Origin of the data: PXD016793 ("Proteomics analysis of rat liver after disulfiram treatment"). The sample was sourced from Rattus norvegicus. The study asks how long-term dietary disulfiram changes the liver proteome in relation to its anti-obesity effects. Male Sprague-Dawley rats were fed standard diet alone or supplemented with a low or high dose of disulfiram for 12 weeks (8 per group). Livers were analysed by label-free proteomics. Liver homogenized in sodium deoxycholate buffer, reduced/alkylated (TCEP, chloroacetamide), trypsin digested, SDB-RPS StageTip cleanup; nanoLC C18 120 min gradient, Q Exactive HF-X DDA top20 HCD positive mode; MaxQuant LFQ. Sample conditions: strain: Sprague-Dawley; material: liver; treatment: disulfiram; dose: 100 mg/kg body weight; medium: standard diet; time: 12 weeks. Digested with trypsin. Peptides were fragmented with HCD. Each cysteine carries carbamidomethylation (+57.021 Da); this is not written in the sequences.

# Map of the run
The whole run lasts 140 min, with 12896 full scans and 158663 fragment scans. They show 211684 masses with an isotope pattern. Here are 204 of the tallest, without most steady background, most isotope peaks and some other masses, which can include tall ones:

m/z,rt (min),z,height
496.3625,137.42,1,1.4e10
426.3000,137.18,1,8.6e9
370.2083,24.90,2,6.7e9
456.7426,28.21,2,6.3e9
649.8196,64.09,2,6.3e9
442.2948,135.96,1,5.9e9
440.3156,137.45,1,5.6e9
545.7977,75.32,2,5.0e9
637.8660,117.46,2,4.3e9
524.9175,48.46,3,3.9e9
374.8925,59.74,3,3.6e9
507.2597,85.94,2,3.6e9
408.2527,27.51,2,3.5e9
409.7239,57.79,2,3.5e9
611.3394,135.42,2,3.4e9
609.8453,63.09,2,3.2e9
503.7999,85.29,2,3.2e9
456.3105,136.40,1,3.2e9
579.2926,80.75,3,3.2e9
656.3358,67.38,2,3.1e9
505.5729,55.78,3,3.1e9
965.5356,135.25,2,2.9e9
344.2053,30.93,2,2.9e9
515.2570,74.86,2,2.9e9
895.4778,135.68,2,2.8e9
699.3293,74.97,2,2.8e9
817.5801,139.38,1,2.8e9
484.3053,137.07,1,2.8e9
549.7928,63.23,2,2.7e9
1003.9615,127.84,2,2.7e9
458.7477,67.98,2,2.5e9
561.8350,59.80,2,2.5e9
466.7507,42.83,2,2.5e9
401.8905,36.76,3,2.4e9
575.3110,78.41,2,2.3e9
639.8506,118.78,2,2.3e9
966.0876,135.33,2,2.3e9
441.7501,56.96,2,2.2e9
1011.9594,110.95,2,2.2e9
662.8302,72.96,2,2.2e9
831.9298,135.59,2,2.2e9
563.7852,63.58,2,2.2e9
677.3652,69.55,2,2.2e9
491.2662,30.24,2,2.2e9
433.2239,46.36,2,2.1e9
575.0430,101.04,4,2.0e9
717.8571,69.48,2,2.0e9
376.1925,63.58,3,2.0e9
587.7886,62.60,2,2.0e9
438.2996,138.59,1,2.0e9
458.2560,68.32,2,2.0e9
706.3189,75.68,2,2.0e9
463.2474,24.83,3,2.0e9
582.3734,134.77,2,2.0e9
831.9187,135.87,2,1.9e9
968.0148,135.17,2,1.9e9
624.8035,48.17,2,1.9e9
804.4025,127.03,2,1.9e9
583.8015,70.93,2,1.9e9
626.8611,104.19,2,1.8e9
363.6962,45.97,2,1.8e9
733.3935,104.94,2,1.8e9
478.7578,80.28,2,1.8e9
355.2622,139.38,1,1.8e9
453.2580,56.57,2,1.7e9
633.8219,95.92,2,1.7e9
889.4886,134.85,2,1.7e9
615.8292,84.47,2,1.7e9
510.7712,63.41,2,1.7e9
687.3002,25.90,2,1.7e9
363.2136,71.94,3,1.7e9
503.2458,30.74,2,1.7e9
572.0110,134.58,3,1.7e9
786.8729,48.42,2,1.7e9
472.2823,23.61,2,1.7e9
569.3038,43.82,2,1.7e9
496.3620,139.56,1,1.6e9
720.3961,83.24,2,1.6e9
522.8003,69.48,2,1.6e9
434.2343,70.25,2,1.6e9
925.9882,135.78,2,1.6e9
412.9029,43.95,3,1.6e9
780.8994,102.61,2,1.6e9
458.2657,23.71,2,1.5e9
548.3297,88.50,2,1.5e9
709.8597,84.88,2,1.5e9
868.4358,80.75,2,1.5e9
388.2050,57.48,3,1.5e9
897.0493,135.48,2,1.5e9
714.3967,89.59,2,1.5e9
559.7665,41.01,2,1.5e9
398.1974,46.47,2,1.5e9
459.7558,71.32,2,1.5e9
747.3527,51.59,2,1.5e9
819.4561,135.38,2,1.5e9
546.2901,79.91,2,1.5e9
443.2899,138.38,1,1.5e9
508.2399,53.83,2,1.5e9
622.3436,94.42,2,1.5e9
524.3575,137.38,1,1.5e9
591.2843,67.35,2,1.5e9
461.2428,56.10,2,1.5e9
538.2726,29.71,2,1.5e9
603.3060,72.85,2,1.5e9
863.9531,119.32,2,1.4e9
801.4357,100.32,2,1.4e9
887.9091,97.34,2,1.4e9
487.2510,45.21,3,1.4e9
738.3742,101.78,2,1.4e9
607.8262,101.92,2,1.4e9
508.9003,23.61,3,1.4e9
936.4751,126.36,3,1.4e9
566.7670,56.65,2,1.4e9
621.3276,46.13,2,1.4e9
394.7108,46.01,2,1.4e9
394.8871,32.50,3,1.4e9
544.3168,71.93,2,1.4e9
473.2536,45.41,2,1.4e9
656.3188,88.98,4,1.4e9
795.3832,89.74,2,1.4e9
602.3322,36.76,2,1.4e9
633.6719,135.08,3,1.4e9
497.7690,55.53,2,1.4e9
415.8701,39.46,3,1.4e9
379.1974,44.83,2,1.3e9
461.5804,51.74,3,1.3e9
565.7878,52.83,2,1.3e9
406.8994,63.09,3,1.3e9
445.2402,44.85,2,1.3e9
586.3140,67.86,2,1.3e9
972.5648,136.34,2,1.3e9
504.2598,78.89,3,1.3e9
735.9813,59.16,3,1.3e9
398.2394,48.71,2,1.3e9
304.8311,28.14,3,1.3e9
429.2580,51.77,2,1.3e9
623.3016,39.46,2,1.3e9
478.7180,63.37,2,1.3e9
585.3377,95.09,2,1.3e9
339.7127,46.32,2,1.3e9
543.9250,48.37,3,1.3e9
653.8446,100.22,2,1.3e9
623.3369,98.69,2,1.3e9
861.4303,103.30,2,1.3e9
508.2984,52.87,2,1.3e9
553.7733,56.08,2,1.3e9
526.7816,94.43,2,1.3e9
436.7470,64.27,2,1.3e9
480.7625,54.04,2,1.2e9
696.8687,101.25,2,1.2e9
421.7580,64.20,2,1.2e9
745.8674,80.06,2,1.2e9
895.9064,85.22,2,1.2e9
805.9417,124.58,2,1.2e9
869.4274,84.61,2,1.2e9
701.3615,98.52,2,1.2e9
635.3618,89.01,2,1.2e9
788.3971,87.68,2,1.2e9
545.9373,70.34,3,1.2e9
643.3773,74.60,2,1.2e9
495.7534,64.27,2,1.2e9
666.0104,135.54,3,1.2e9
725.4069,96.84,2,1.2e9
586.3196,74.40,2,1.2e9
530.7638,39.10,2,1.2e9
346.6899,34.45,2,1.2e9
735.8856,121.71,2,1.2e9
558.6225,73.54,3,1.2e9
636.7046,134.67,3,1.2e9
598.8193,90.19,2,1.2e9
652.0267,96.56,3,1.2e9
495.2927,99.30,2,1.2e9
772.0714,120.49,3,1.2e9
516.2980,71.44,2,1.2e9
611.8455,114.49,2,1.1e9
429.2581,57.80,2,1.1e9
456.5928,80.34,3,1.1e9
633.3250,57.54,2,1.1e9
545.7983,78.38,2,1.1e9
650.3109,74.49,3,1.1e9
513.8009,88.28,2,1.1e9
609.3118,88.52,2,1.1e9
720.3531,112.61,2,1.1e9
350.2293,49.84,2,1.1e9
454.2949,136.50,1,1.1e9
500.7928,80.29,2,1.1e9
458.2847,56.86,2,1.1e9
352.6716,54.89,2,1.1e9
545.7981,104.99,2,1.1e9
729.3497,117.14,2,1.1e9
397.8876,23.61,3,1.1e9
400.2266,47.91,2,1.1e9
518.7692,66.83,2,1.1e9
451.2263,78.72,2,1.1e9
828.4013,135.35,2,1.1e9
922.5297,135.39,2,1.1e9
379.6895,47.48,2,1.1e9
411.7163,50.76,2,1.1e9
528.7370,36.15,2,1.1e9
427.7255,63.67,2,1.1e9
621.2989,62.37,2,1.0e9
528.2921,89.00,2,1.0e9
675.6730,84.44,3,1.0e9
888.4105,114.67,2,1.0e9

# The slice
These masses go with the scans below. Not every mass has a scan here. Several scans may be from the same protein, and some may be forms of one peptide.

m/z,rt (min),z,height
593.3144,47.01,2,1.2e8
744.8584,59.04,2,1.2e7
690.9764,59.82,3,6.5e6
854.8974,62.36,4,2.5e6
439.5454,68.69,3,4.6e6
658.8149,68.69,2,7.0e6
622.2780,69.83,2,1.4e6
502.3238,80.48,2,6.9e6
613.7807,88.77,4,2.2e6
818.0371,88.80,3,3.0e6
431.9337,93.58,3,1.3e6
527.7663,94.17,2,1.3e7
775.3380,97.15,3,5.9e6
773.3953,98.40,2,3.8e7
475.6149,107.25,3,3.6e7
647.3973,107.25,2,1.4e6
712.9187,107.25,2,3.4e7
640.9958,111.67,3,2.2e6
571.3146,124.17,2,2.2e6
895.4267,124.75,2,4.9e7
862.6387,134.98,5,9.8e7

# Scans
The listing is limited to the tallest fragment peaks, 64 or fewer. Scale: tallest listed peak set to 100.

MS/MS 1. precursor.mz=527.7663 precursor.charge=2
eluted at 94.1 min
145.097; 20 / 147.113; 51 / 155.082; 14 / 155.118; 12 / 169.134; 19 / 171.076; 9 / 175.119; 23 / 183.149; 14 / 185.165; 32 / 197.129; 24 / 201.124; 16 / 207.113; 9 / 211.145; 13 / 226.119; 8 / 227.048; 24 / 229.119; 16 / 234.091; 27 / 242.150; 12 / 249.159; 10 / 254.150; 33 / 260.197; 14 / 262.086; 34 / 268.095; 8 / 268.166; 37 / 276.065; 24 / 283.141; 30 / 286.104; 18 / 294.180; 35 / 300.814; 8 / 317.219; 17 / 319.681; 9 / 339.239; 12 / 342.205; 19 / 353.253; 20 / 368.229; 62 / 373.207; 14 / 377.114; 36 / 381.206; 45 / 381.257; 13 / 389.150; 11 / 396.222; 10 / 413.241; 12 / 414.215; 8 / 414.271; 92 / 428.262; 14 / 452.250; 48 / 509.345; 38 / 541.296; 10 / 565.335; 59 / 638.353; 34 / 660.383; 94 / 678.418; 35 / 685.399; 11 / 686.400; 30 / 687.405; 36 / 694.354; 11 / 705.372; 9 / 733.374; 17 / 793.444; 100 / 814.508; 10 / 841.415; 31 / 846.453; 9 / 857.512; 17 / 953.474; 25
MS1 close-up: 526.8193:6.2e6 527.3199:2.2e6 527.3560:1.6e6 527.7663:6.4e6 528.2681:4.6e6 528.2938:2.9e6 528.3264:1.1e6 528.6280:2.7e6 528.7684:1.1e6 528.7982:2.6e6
Candidates, best first:
1. TCDILASFK: high
Protein: Serpin B6 (Serpinb6a, A0ABK0LM84)
Annotation: y1 147.113, y2 294.180, y4 452.250, y5 565.335, y6 678.418, y7 793.444, y8 953.474, b2 262.086, b3 377.114, a2 234.091, int. DIL 342.205, int. CDI 389.150, int. DILA 413.241
Further peaks fit a co-eluting peptide: YLHVGYIVPPAPEK (3+), giving y3 373.207, b3 414.215, y5 541.296, y6 638.353, b7 846.453

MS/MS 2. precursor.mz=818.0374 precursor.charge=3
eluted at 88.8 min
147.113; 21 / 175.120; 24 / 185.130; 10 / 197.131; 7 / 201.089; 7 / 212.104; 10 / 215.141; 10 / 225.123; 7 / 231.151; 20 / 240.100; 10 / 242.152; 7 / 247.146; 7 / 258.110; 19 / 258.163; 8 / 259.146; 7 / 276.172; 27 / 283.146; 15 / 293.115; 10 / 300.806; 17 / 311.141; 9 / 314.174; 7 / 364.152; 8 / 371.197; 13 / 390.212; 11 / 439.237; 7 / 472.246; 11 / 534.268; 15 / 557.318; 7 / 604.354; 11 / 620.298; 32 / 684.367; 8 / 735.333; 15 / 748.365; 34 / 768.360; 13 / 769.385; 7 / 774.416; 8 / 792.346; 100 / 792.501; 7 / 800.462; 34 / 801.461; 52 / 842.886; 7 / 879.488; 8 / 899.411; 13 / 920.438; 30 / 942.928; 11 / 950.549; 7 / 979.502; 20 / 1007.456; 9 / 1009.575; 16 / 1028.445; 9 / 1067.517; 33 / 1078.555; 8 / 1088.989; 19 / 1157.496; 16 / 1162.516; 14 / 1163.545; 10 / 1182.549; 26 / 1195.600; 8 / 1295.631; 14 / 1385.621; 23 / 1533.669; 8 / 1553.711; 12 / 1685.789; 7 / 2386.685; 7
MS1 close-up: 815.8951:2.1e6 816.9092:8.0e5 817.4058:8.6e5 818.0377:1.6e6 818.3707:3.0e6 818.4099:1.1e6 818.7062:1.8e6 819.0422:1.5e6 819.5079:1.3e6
Candidates, best first:
1. KFYEAEMEELDFKGDTEQSR: high
Protein: Serpin B6 (Serpinb6a, A0ABK0LM84)
Annotation: y1 175.120, y3 390.212, y5 620.298, y6 735.333, y7 792.346, y8 920.438, y9 1067.517, y9++ 534.268, y10 1182.549, y11 1295.631, y13 1553.711, y14++ 842.886, y16++ 942.928, y17++ 1007.456, y18++ 1088.989, y19++ 1162.516, b2 276.172, b3 439.237, b6 768.360, b7 899.411, b8 1028.445, b9 1157.496, b11 1385.621, b2-H2O 258.163, b2-NH3 259.146, int. EA 201.089, int. EQ-H2O 240.100, int. EQ 258.110, int. FY-CO 283.146, int. YE 293.115, int. FY 311.141, int. YEA 364.152

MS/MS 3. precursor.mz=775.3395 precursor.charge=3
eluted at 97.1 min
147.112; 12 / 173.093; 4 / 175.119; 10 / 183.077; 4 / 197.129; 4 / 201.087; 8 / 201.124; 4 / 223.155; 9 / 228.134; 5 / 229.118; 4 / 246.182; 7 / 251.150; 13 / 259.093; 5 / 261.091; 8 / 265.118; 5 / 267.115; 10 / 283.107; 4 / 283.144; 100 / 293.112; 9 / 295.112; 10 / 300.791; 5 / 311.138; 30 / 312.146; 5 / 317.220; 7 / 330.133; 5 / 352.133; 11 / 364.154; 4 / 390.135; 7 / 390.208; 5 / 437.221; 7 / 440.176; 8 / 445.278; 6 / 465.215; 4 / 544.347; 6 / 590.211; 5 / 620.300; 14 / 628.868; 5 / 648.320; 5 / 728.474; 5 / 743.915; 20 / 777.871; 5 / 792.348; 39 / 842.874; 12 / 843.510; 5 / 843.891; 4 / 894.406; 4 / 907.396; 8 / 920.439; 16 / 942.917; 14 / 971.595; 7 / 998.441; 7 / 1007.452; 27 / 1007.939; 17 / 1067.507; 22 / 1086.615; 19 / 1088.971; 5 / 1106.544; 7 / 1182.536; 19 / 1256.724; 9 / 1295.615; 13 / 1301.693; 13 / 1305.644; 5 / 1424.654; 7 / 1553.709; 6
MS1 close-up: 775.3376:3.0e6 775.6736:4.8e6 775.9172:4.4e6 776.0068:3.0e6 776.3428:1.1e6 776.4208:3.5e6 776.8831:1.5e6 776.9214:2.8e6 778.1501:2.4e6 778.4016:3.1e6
Against scan 2, the neutral mass is about 128.09 Da lighter. Shared peaks include scan 2's y8, y9, y10, y11, y13, y14++, y16++ and y18++. Shifted by that mass: that scan's b3 to 311.138 (b2 here).
Candidates, best first:
1. FYEAEMEELDFKGDTEQSR: high
Protein: Serpin B6 (Serpinb6a, A0ABK0LM84)
Annotation: y1 175.119, y3 390.208, y5 620.300, y7 792.348, y8 920.439, y9 1067.507, y10 1182.536, y11 1295.615, y11++ 648.320, y12 1424.654, y13 1553.709, y14++ 842.874, y15++ 907.396, y16++ 942.917, y18++ 1088.971, b2 311.138, b3 440.176, y17-H2O++ 998.441, a2 283.144, int. EA-CO 173.093, int. EA-H2O 183.077, int. EA 201.087, int. LD-CO 201.124, int. LD 229.118, int. EE 259.093, int. EM 261.091, int. YE-CO 265.118, int. YE 293.112, int. EME 390.135
Further peaks fit a co-eluting peptide: M[+15.9949]FGIDKDAIVQAVK (2+), giving y1 147.112, y2 246.182, b2 295.112, y3 317.220, b3 352.133, y4 445.278, b4 465.215, y5 544.347, b8 894.406, y10 1086.615, y12 1256.724, b12 1305.644

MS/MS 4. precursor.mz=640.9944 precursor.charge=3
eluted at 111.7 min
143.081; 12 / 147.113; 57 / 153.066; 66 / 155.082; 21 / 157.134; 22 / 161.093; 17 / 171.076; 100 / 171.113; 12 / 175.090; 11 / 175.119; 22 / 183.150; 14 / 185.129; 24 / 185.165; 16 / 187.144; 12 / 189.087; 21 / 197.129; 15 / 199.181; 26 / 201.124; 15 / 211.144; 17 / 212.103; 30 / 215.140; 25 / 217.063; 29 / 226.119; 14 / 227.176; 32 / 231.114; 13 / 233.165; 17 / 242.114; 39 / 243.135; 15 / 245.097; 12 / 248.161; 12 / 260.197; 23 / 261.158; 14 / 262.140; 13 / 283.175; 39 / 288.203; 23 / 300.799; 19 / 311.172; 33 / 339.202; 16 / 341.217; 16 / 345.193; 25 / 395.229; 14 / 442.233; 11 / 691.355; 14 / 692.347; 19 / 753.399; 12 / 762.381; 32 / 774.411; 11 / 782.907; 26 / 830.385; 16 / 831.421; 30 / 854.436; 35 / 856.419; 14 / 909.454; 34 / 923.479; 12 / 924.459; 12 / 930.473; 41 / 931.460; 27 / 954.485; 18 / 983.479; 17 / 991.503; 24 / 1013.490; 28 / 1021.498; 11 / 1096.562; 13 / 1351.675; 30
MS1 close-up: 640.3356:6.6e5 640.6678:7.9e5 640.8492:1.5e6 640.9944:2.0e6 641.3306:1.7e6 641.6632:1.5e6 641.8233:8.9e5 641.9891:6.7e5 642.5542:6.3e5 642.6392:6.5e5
Candidates, best first:
1. TSAPGGVPLQPQELEFTK with a sodium ion in place of a proton (+21.982 Da) (unlocalised): low
Protein: Cytochrome b-c1 complex subunit 2, mitochondrial (Uqcrc2, P32551), if the peptide is right
Annotation: y1 147.113, y2 248.161, y3 395.229, y8 1013.490, y11 1351.675, y14++ 782.907, y15++ 831.421, b2 189.087, b2-H2O 171.076, b3-H2O 242.114, a2 161.093, int. PGG 212.103, int. APG 226.119, int. PGGV 311.172, int. PLQ 339.202

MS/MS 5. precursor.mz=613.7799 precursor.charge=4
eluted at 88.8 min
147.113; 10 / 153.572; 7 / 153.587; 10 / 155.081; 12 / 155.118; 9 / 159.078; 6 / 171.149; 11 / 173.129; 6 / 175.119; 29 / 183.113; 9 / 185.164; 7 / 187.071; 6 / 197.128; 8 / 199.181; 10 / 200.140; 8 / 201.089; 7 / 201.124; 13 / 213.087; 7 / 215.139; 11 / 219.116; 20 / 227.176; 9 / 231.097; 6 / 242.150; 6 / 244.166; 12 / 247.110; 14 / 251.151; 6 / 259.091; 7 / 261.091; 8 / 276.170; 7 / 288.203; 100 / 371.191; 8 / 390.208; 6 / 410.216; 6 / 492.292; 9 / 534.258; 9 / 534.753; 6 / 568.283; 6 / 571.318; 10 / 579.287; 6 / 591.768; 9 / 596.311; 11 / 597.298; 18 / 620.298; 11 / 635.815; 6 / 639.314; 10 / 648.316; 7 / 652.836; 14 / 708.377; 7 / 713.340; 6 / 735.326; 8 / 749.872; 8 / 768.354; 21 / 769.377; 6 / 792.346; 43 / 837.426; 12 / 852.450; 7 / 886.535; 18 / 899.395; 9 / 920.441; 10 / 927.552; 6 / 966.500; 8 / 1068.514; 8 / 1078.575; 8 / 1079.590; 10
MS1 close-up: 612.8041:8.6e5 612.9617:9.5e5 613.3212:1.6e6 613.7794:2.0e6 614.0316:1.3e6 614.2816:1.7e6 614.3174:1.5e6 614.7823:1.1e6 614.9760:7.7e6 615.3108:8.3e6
The same neutral mass as scan 2, at another charge and at about the same time. Recurring here: that scan's b7, y1, y3, y5, y6, y7, y8 and y9++.
Candidates, best first:
1. KFYEAEMEELDFKGDTEQSR: high
Protein: Serpin B6 (Serpinb6a, A0ABK0LM84)
Annotation: y1 175.119, y3 390.208, y5 620.298, y6 735.326, y7 792.346, y8 920.441, y9++ 534.258, y10++ 591.768, y11++ 648.316, b2 276.170, b5 639.314, b6 768.354, b7 899.395

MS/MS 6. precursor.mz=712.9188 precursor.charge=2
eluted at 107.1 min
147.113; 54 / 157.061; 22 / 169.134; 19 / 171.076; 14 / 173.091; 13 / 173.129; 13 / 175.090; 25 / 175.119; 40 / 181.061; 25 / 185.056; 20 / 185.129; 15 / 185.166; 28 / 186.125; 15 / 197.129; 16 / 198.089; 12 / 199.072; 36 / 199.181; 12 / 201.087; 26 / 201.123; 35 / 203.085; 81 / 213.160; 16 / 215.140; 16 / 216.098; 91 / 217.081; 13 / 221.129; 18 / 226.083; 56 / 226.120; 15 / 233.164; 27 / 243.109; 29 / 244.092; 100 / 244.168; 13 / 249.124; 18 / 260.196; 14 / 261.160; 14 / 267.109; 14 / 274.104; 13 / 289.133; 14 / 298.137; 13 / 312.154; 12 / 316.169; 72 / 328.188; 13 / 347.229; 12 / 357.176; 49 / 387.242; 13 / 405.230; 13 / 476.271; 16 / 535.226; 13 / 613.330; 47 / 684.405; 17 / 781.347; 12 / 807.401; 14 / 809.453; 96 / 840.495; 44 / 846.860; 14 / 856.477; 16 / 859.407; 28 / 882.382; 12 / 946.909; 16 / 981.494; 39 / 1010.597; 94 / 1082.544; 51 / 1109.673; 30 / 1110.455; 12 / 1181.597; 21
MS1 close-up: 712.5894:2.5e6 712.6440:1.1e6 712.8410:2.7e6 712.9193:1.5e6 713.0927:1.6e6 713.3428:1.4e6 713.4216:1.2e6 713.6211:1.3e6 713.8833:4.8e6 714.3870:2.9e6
Candidates, best first:
1. MALVGLGVSHSILK: high
Protein: Cytochrome b-c1 complex subunit 2, mitochondrial (Uqcrc2, P32551)
Annotation: y1 147.113, y2 260.196, y6 684.405, y8 840.495, y10 1010.597, y11 1109.673, b2 203.085, b3 316.169, a2 175.090

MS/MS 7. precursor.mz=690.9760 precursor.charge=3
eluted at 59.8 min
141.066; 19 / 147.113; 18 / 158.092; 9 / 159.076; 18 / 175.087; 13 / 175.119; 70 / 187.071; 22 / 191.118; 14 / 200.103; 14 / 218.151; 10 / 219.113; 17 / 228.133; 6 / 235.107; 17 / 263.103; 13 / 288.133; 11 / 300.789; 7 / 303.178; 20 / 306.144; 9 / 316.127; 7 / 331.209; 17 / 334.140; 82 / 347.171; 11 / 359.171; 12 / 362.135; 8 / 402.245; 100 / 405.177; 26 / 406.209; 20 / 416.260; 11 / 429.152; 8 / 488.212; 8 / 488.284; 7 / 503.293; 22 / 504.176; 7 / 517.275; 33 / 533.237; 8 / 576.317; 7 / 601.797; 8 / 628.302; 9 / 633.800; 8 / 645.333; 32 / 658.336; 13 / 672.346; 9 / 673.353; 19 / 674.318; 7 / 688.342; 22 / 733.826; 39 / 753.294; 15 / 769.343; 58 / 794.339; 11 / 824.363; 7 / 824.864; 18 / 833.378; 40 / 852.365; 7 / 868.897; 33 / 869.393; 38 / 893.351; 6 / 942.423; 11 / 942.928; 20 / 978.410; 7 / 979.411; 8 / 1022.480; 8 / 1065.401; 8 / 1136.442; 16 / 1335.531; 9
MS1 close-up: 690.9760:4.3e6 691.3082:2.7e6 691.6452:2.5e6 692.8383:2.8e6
Candidates, best first: not identified

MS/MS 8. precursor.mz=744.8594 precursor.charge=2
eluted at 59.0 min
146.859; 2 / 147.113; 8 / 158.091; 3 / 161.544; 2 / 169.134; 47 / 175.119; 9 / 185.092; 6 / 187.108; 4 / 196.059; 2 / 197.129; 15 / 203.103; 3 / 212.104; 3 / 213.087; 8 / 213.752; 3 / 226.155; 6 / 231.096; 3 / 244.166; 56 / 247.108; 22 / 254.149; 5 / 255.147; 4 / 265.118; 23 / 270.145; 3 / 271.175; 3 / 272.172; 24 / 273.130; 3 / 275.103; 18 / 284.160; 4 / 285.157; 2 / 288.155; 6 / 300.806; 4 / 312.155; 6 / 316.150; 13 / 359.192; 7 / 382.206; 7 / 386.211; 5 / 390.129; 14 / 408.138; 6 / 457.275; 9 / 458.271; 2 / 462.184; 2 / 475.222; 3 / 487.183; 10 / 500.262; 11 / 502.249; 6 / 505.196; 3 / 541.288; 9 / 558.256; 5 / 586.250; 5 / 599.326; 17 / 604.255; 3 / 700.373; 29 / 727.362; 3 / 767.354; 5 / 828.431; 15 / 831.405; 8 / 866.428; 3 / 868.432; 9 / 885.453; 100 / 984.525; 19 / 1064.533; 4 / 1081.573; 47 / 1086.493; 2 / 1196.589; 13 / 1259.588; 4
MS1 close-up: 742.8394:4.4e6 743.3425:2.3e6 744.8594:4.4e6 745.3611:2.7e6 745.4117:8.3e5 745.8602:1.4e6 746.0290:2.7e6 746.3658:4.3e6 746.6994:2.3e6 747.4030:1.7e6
Candidates, best first:
1. EYDPVGQTVNNPR: high
Protein: Exportin-2 (Cse1l, A0ABK0L107)
Annotation: y1 175.119, y2 272.172, y3 386.211, y4 500.262, y5 599.326, y6 700.373, y7 828.431, y8 885.453, y9 984.525, y10 1081.573, y10++ 541.288, y11 1196.589, b3 408.138, b4 505.196, b5 604.255, y1-NH3 158.091, y2-NH3 255.147, y8-NH3 868.432, y10-NH3 1064.533, b2-H2O 275.103, b3-H2O 390.129, b4-H2O 487.183, b5-H2O 586.250, b10-NH3 1086.493, a2 265.118, int. PV-CO 169.134, int. DP-CO 185.092, int. PV 197.129, int. NP 212.104, int. DP 213.087, int. PVG 254.149, int. VGQ 285.157, int. DPV 312.155, int. PVGQ 382.206

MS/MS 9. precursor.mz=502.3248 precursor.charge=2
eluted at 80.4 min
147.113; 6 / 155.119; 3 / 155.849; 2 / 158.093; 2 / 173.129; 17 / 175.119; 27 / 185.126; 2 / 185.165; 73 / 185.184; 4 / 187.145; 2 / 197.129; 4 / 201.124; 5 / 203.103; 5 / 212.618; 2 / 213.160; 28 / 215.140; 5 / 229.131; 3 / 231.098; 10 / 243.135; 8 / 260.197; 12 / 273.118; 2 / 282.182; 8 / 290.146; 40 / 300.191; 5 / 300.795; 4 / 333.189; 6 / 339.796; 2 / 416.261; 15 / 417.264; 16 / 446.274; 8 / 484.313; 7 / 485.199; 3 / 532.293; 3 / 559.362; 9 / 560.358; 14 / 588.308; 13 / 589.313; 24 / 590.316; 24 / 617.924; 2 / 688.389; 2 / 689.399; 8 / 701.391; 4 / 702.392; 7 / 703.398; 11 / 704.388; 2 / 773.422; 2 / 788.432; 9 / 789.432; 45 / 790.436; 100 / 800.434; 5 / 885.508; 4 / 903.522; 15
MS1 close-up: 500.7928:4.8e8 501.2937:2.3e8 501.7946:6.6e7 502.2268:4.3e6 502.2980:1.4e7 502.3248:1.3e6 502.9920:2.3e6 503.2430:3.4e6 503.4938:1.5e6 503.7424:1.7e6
Candidates, best first: not identified
A peptide near this m/z would explain some peaks: VLSIGDGIAR (2+), giving y1 175.119, b2 213.160, b3 300.191, y4 416.261, y6 588.308, y7 701.391, y8 788.432

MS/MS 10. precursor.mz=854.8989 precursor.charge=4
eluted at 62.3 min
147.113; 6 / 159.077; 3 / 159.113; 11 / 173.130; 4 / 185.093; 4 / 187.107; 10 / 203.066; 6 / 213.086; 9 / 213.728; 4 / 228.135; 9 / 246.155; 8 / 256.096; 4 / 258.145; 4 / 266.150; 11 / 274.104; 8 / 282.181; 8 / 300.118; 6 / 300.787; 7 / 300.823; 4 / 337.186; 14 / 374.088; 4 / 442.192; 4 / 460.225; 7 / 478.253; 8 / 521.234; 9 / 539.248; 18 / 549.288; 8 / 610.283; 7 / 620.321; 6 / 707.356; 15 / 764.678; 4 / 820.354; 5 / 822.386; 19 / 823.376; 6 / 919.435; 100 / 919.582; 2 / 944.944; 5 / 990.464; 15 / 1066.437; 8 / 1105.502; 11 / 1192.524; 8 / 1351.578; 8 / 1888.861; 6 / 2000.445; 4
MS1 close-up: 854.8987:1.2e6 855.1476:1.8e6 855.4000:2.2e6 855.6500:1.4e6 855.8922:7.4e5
Candidates, best first:
1. VSLGDSAQM[+15.9949]PSAHHGPQATPPAASDAPDSAATTEK: fairly high
Protein: PYM homolog 1, exon junction complex associated factor (Pym1, A0ABK0LHF8)
Annotation: y1 147.113, y4 478.253, y5 549.288, y6 620.321, y7 707.356, y8 822.386, y9 919.435, y9++ 460.225, y10 990.464, y11 1105.502, y12 1192.524, b2 187.107, b19 1888.861, b19++ 944.944, y2-H2O 258.145, b3-H2O 282.181, a2 159.113, int. SA 159.077, int. PS 185.093, int. DS 203.066, int. PD 213.086, int. PPA 266.150, int. DSA 274.104, int. PDS 300.118, int. PPAA 337.186, int. PAASD 442.192, int. PPAASD 539.248

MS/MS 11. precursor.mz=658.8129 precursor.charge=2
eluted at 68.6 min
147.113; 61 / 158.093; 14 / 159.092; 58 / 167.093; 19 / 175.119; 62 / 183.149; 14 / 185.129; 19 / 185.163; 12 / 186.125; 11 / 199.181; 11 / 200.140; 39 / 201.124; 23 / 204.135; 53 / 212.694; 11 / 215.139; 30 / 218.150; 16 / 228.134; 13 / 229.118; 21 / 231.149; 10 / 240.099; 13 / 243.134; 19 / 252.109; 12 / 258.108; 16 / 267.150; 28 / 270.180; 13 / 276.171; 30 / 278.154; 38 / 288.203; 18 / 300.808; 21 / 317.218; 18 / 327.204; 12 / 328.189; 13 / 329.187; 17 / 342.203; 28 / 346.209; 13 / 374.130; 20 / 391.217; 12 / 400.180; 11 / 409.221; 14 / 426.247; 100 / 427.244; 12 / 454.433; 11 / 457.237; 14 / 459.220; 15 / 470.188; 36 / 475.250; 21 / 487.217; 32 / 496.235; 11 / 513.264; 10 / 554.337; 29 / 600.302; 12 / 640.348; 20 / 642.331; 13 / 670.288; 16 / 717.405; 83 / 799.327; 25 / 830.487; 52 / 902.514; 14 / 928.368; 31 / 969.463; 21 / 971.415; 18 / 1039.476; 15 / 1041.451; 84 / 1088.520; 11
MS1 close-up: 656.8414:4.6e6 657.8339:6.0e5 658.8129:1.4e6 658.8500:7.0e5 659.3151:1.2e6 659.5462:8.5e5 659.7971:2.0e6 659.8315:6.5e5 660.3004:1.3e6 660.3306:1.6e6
Candidates, best first:
1. FKLEENYDMK: high
Protein: Serpin B6 (Serpinb6a, A0ABK0LM84)
Annotation: y1 147.113, y2 278.154, y5 670.288, y6 799.327, y7 928.368, y8 1041.451, b2 276.171, b8 1039.476

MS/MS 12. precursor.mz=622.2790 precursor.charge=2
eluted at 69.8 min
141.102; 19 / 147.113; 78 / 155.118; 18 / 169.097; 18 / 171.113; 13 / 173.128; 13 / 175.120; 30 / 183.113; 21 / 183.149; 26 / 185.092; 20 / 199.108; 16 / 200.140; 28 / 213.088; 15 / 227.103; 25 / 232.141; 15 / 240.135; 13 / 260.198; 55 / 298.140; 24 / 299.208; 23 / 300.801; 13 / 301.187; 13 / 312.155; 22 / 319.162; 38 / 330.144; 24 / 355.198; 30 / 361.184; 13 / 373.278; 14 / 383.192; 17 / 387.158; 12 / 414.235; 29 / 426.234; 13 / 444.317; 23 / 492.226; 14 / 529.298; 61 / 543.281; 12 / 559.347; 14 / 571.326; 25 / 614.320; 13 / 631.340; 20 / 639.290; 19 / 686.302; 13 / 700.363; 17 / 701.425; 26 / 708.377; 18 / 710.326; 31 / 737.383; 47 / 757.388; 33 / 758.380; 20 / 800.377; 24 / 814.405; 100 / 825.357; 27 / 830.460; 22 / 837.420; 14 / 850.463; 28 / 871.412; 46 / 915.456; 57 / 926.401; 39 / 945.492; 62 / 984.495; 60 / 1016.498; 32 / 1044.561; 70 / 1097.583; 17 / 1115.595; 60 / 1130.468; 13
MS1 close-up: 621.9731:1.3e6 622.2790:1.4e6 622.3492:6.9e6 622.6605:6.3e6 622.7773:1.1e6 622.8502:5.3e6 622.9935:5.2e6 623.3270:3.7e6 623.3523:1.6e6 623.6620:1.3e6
Candidates, best first:
1. LGM[+15.9949]TDAFMEGR: fairly high
Protein: Serpin B6 (Serpinb6a, A0ABK0LM84)
Annotation: y1 175.120, y2 232.141, y3 361.184, y4 492.226, y5 639.290, y6 710.326, y7 825.357, y8 926.401, y10 1130.468, b2 171.113, b4-CH4SO 355.198
Further peaks fit a co-eluting peptide: KAVDEAADALLK (2+), giving y1 147.113, b2 200.140, y2 260.198, b3 299.208, b4 414.235, y4 444.317, b5 543.281, y5 559.347, y7 701.425, b8 800.377, y8 830.460, b9 871.412, y9 945.492, b10 984.495, y10 1044.561, b11 1097.583, y11 1115.595

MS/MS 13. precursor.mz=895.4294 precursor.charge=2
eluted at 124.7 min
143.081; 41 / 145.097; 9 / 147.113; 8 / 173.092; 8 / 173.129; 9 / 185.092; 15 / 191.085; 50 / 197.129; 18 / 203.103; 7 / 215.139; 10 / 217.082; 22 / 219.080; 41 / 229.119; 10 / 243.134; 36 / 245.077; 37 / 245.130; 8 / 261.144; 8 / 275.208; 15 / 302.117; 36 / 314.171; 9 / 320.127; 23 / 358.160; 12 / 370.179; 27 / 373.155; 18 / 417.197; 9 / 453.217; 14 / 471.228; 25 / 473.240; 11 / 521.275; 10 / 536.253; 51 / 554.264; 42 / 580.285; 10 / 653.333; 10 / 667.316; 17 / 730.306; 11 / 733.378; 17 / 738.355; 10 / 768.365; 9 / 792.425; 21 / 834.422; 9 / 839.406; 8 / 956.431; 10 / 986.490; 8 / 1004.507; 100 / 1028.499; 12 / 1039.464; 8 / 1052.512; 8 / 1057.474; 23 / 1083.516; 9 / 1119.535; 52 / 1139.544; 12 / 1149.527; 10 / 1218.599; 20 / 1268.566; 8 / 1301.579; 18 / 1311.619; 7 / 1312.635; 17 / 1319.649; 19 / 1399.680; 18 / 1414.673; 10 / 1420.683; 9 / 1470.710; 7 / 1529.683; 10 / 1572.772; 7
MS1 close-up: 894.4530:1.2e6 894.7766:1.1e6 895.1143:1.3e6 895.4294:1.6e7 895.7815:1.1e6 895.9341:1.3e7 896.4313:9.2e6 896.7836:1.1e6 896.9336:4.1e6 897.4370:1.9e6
Candidates, best first:
1. SMTASGNLGHTPFLDEL: high
Protein: Cytochrome b-c1 complex subunit 2, mitochondrial (Uqcrc2, P32551)
Annotation: y2 261.144, y6 733.378, y7 834.422, y9 1028.499, y12 1312.635, y13 1399.680, y14 1470.710, b2 219.080, b3 320.127, b10 956.431, b11 1057.474, b13 1301.579, b14 1414.673, b15 1529.683, y2-H2O 243.134, y3-H2O 358.160, b3-H2O 302.117, b4-H2O 373.155, b11-H2O 1039.464, a2 191.085, int. PFLD 473.240

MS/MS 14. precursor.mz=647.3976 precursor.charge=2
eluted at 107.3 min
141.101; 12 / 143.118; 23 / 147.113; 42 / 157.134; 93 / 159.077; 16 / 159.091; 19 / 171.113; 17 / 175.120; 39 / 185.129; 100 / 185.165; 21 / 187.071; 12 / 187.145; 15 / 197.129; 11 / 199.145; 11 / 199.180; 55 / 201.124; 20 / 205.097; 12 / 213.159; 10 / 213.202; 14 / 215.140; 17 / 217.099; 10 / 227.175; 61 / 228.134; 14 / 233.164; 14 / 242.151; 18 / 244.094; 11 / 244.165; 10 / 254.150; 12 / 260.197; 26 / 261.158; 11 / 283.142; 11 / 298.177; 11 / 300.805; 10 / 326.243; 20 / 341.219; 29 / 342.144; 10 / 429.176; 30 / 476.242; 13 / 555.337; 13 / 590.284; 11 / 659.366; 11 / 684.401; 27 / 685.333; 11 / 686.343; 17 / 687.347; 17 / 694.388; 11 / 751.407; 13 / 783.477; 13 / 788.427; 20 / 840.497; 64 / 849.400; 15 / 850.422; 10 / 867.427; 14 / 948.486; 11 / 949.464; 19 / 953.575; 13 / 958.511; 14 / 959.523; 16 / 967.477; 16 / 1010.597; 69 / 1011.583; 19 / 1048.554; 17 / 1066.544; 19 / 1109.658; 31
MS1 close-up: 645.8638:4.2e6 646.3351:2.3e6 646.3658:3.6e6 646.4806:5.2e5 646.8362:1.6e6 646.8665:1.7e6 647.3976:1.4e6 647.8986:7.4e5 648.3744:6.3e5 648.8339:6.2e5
Relative to scan 6, the neutral mass is about 131.04 Da lighter. The two peak together, so the shorter may have broken off the longer in the ion source. The peaks in common include that scan's y1, y2, y6, y8, y10 and y11. Shifted by that mass: scan 6's b3 to 185.129 (b2 here).
Candidates, best first:
1. ALVGLGVSHSILK: high
Protein: Cytochrome b-c1 complex subunit 2, mitochondrial (Uqcrc2, P32551)
Annotation: y1 147.113, y2 260.197, y6 684.401, y7 783.477, y8 840.497, y9 953.575, y10 1010.597, y11 1109.658, y11++ 555.337, b2 185.129, b4 341.219, a2 157.134, int. GLG 228.134

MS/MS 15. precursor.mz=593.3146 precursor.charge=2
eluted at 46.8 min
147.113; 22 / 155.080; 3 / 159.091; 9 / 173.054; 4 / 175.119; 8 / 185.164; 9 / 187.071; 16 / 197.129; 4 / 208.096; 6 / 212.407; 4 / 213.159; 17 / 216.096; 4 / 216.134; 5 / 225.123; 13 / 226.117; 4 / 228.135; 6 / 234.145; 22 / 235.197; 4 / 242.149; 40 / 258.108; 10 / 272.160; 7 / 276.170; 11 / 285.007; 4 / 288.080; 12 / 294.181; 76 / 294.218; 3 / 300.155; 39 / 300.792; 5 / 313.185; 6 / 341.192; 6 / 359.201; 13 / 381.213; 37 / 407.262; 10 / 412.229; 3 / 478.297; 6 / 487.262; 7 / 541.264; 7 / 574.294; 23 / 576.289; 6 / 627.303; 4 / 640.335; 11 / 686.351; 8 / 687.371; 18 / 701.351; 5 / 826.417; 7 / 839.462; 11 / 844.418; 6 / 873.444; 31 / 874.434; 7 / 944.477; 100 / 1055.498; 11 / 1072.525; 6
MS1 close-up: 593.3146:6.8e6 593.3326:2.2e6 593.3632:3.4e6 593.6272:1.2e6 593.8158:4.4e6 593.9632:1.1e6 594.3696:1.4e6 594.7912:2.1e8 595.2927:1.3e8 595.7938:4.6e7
Candidates, best first:
1. IQAGEISQPSR: high
Protein: PYM homolog 1, exon junction complex associated factor (Pym1, A0ABK0LHF8)
Annotation: y1 175.119, y3 359.201, y4 487.262, y5 574.294, y6 687.371, y8 873.444, y9 944.477, y10 1072.525, b2 242.149, b3 313.185, y3-H2O 341.192, y10-NH3 1055.498, b2-NH3 225.123, int. AGE 258.108, int. GEI 300.155

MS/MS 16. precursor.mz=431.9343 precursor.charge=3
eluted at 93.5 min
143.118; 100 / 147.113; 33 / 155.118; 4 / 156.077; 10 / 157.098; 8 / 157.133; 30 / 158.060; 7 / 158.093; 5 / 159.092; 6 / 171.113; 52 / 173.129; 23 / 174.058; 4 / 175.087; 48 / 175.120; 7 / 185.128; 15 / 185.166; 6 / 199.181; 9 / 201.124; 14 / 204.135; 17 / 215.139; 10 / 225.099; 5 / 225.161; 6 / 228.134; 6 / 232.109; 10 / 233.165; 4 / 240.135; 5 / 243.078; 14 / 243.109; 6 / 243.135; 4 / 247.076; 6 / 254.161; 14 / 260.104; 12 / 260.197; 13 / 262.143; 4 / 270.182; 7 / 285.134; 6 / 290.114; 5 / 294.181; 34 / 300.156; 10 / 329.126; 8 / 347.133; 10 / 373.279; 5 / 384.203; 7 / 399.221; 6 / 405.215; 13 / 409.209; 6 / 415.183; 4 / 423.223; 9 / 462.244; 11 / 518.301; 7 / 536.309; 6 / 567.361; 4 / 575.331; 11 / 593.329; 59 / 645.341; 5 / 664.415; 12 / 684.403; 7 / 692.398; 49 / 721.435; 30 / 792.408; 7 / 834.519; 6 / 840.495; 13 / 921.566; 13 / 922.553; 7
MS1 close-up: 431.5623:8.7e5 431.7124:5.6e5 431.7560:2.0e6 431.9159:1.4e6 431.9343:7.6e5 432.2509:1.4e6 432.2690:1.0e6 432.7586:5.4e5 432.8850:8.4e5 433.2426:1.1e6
Same neutral mass as scan 14, in a different charge state, but 14 min earlier. The peaks in common include scan 14's b2, y1, y2, y6 and y8.
Candidates, best first:
1. ALVGLGVSHSILK: medium
Protein: Cytochrome b-c1 complex subunit 2, mitochondrial (Uqcrc2, P32551), if the peptide is right
Annotation: y1 147.113, y2 260.197, y3 373.279, y6 684.403, y8 840.495, b2 185.128, a2 157.133

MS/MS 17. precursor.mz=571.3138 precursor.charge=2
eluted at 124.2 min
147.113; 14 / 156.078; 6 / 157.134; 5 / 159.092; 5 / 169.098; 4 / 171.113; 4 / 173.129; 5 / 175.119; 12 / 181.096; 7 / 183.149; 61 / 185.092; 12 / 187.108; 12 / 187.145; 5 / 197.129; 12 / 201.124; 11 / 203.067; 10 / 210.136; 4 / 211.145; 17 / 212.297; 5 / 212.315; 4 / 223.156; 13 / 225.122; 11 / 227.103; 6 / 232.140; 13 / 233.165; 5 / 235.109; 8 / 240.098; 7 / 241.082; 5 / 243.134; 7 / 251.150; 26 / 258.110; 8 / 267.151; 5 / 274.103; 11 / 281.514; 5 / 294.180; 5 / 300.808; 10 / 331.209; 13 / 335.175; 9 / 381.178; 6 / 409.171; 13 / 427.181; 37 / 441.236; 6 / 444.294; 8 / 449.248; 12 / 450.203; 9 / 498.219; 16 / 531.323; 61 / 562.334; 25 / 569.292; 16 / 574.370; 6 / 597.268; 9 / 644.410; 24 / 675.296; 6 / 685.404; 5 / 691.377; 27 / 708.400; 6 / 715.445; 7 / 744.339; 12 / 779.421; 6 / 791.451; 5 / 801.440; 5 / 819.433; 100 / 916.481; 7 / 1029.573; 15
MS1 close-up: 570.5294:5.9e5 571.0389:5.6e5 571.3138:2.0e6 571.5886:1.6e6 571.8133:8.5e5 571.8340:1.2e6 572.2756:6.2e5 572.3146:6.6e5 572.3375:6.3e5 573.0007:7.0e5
Candidates, best first:
1. [-17.0265]-QLSDAISIVGR: high
Protein: Exportin-2 (Cse1l, A0ABK0L107)
Annotation: y1 175.119, y2 232.140, y3 331.209, y4 444.294, y5 531.323, y6 644.410, y7 715.445, b2 225.122, b4 427.181, b5 498.219, b4-H2O 409.171, a2 197.129, int. SDA 274.103
Further peaks fit a co-eluting peptide: DPPHNNFFFFDGMK (3+), giving y1 147.113, y3 335.175, y4 450.203, y5 597.268, y6 744.339

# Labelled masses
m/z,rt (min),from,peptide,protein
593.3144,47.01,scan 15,IQAGEISQPSR,Pym1
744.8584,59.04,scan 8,EYDPVGQTVNNPR,Cse1l
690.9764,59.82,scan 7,unknown,-
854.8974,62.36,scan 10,VSLGDSAQM[+15.9949]PSAHHGPQATPPAASDAPDSAATTEK,Pym1
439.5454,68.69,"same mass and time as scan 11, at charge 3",FKLEENYDMK,Serpinb6a
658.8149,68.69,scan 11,FKLEENYDMK,Serpinb6a
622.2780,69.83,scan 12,LGM[+15.9949]TDAFMEGR,Serpinb6a
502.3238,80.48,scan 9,unknown,-
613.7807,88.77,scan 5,KFYEAEMEELDFKGDTEQSR,Serpinb6a
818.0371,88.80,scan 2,KFYEAEMEELDFKGDTEQSR,Serpinb6a
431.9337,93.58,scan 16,ALVGLGVSHSILK (uncertain),"Uqcrc2, if the peptide is right"
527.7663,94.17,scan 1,TCDILASFK,Serpinb6a
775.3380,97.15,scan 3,FYEAEMEELDFKGDTEQSR,Serpinb6a
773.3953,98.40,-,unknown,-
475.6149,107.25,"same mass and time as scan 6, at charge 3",MALVGLGVSHSILK,Uqcrc2
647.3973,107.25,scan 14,ALVGLGVSHSILK,Uqcrc2
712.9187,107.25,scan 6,MALVGLGVSHSILK,Uqcrc2
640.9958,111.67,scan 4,TSAPGGVPLQPQELEFTK + a sodium ion in place of a proton (+21.982 Da) (site open) (only a guess),"Uqcrc2, if the peptide is right"
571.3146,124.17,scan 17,[-17.0265]-QLSDAISIVGR,Cse1l
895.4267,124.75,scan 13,SMTASGNLGHTPFLDEL,Uqcrc2
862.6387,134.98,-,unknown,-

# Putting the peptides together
- Scans 1, 2, 3, 5, 11 and 12: 5 peptides of Serpin B6 (Serpinb6a, A0ABK0LM84). These scans cover residues 165-173, 178-197, 340-349 and 355-365 of its 443 residues.
- Scans 6, 13 and 14: 3 peptides of Cytochrome b-c1 complex subunit 2, mitochondrial (Uqcrc2, P32551). These scans cover residues 217-230 and 436-452 of its 452 residues. Scans 4 and 16 may belong here too.
- Scans 8 and 17: 2 peptides of Exportin-2 (Cse1l, A0ABK0L107). These scans cover residues 110-120 and 913-925 of its 978 residues.
- Scans 10 and 15: 2 peptides of PYM homolog 1, exon junction complex associated factor (Pym1, A0ABK0LHF8). These scans cover residues 195-229 and 250-260 of its 283 residues.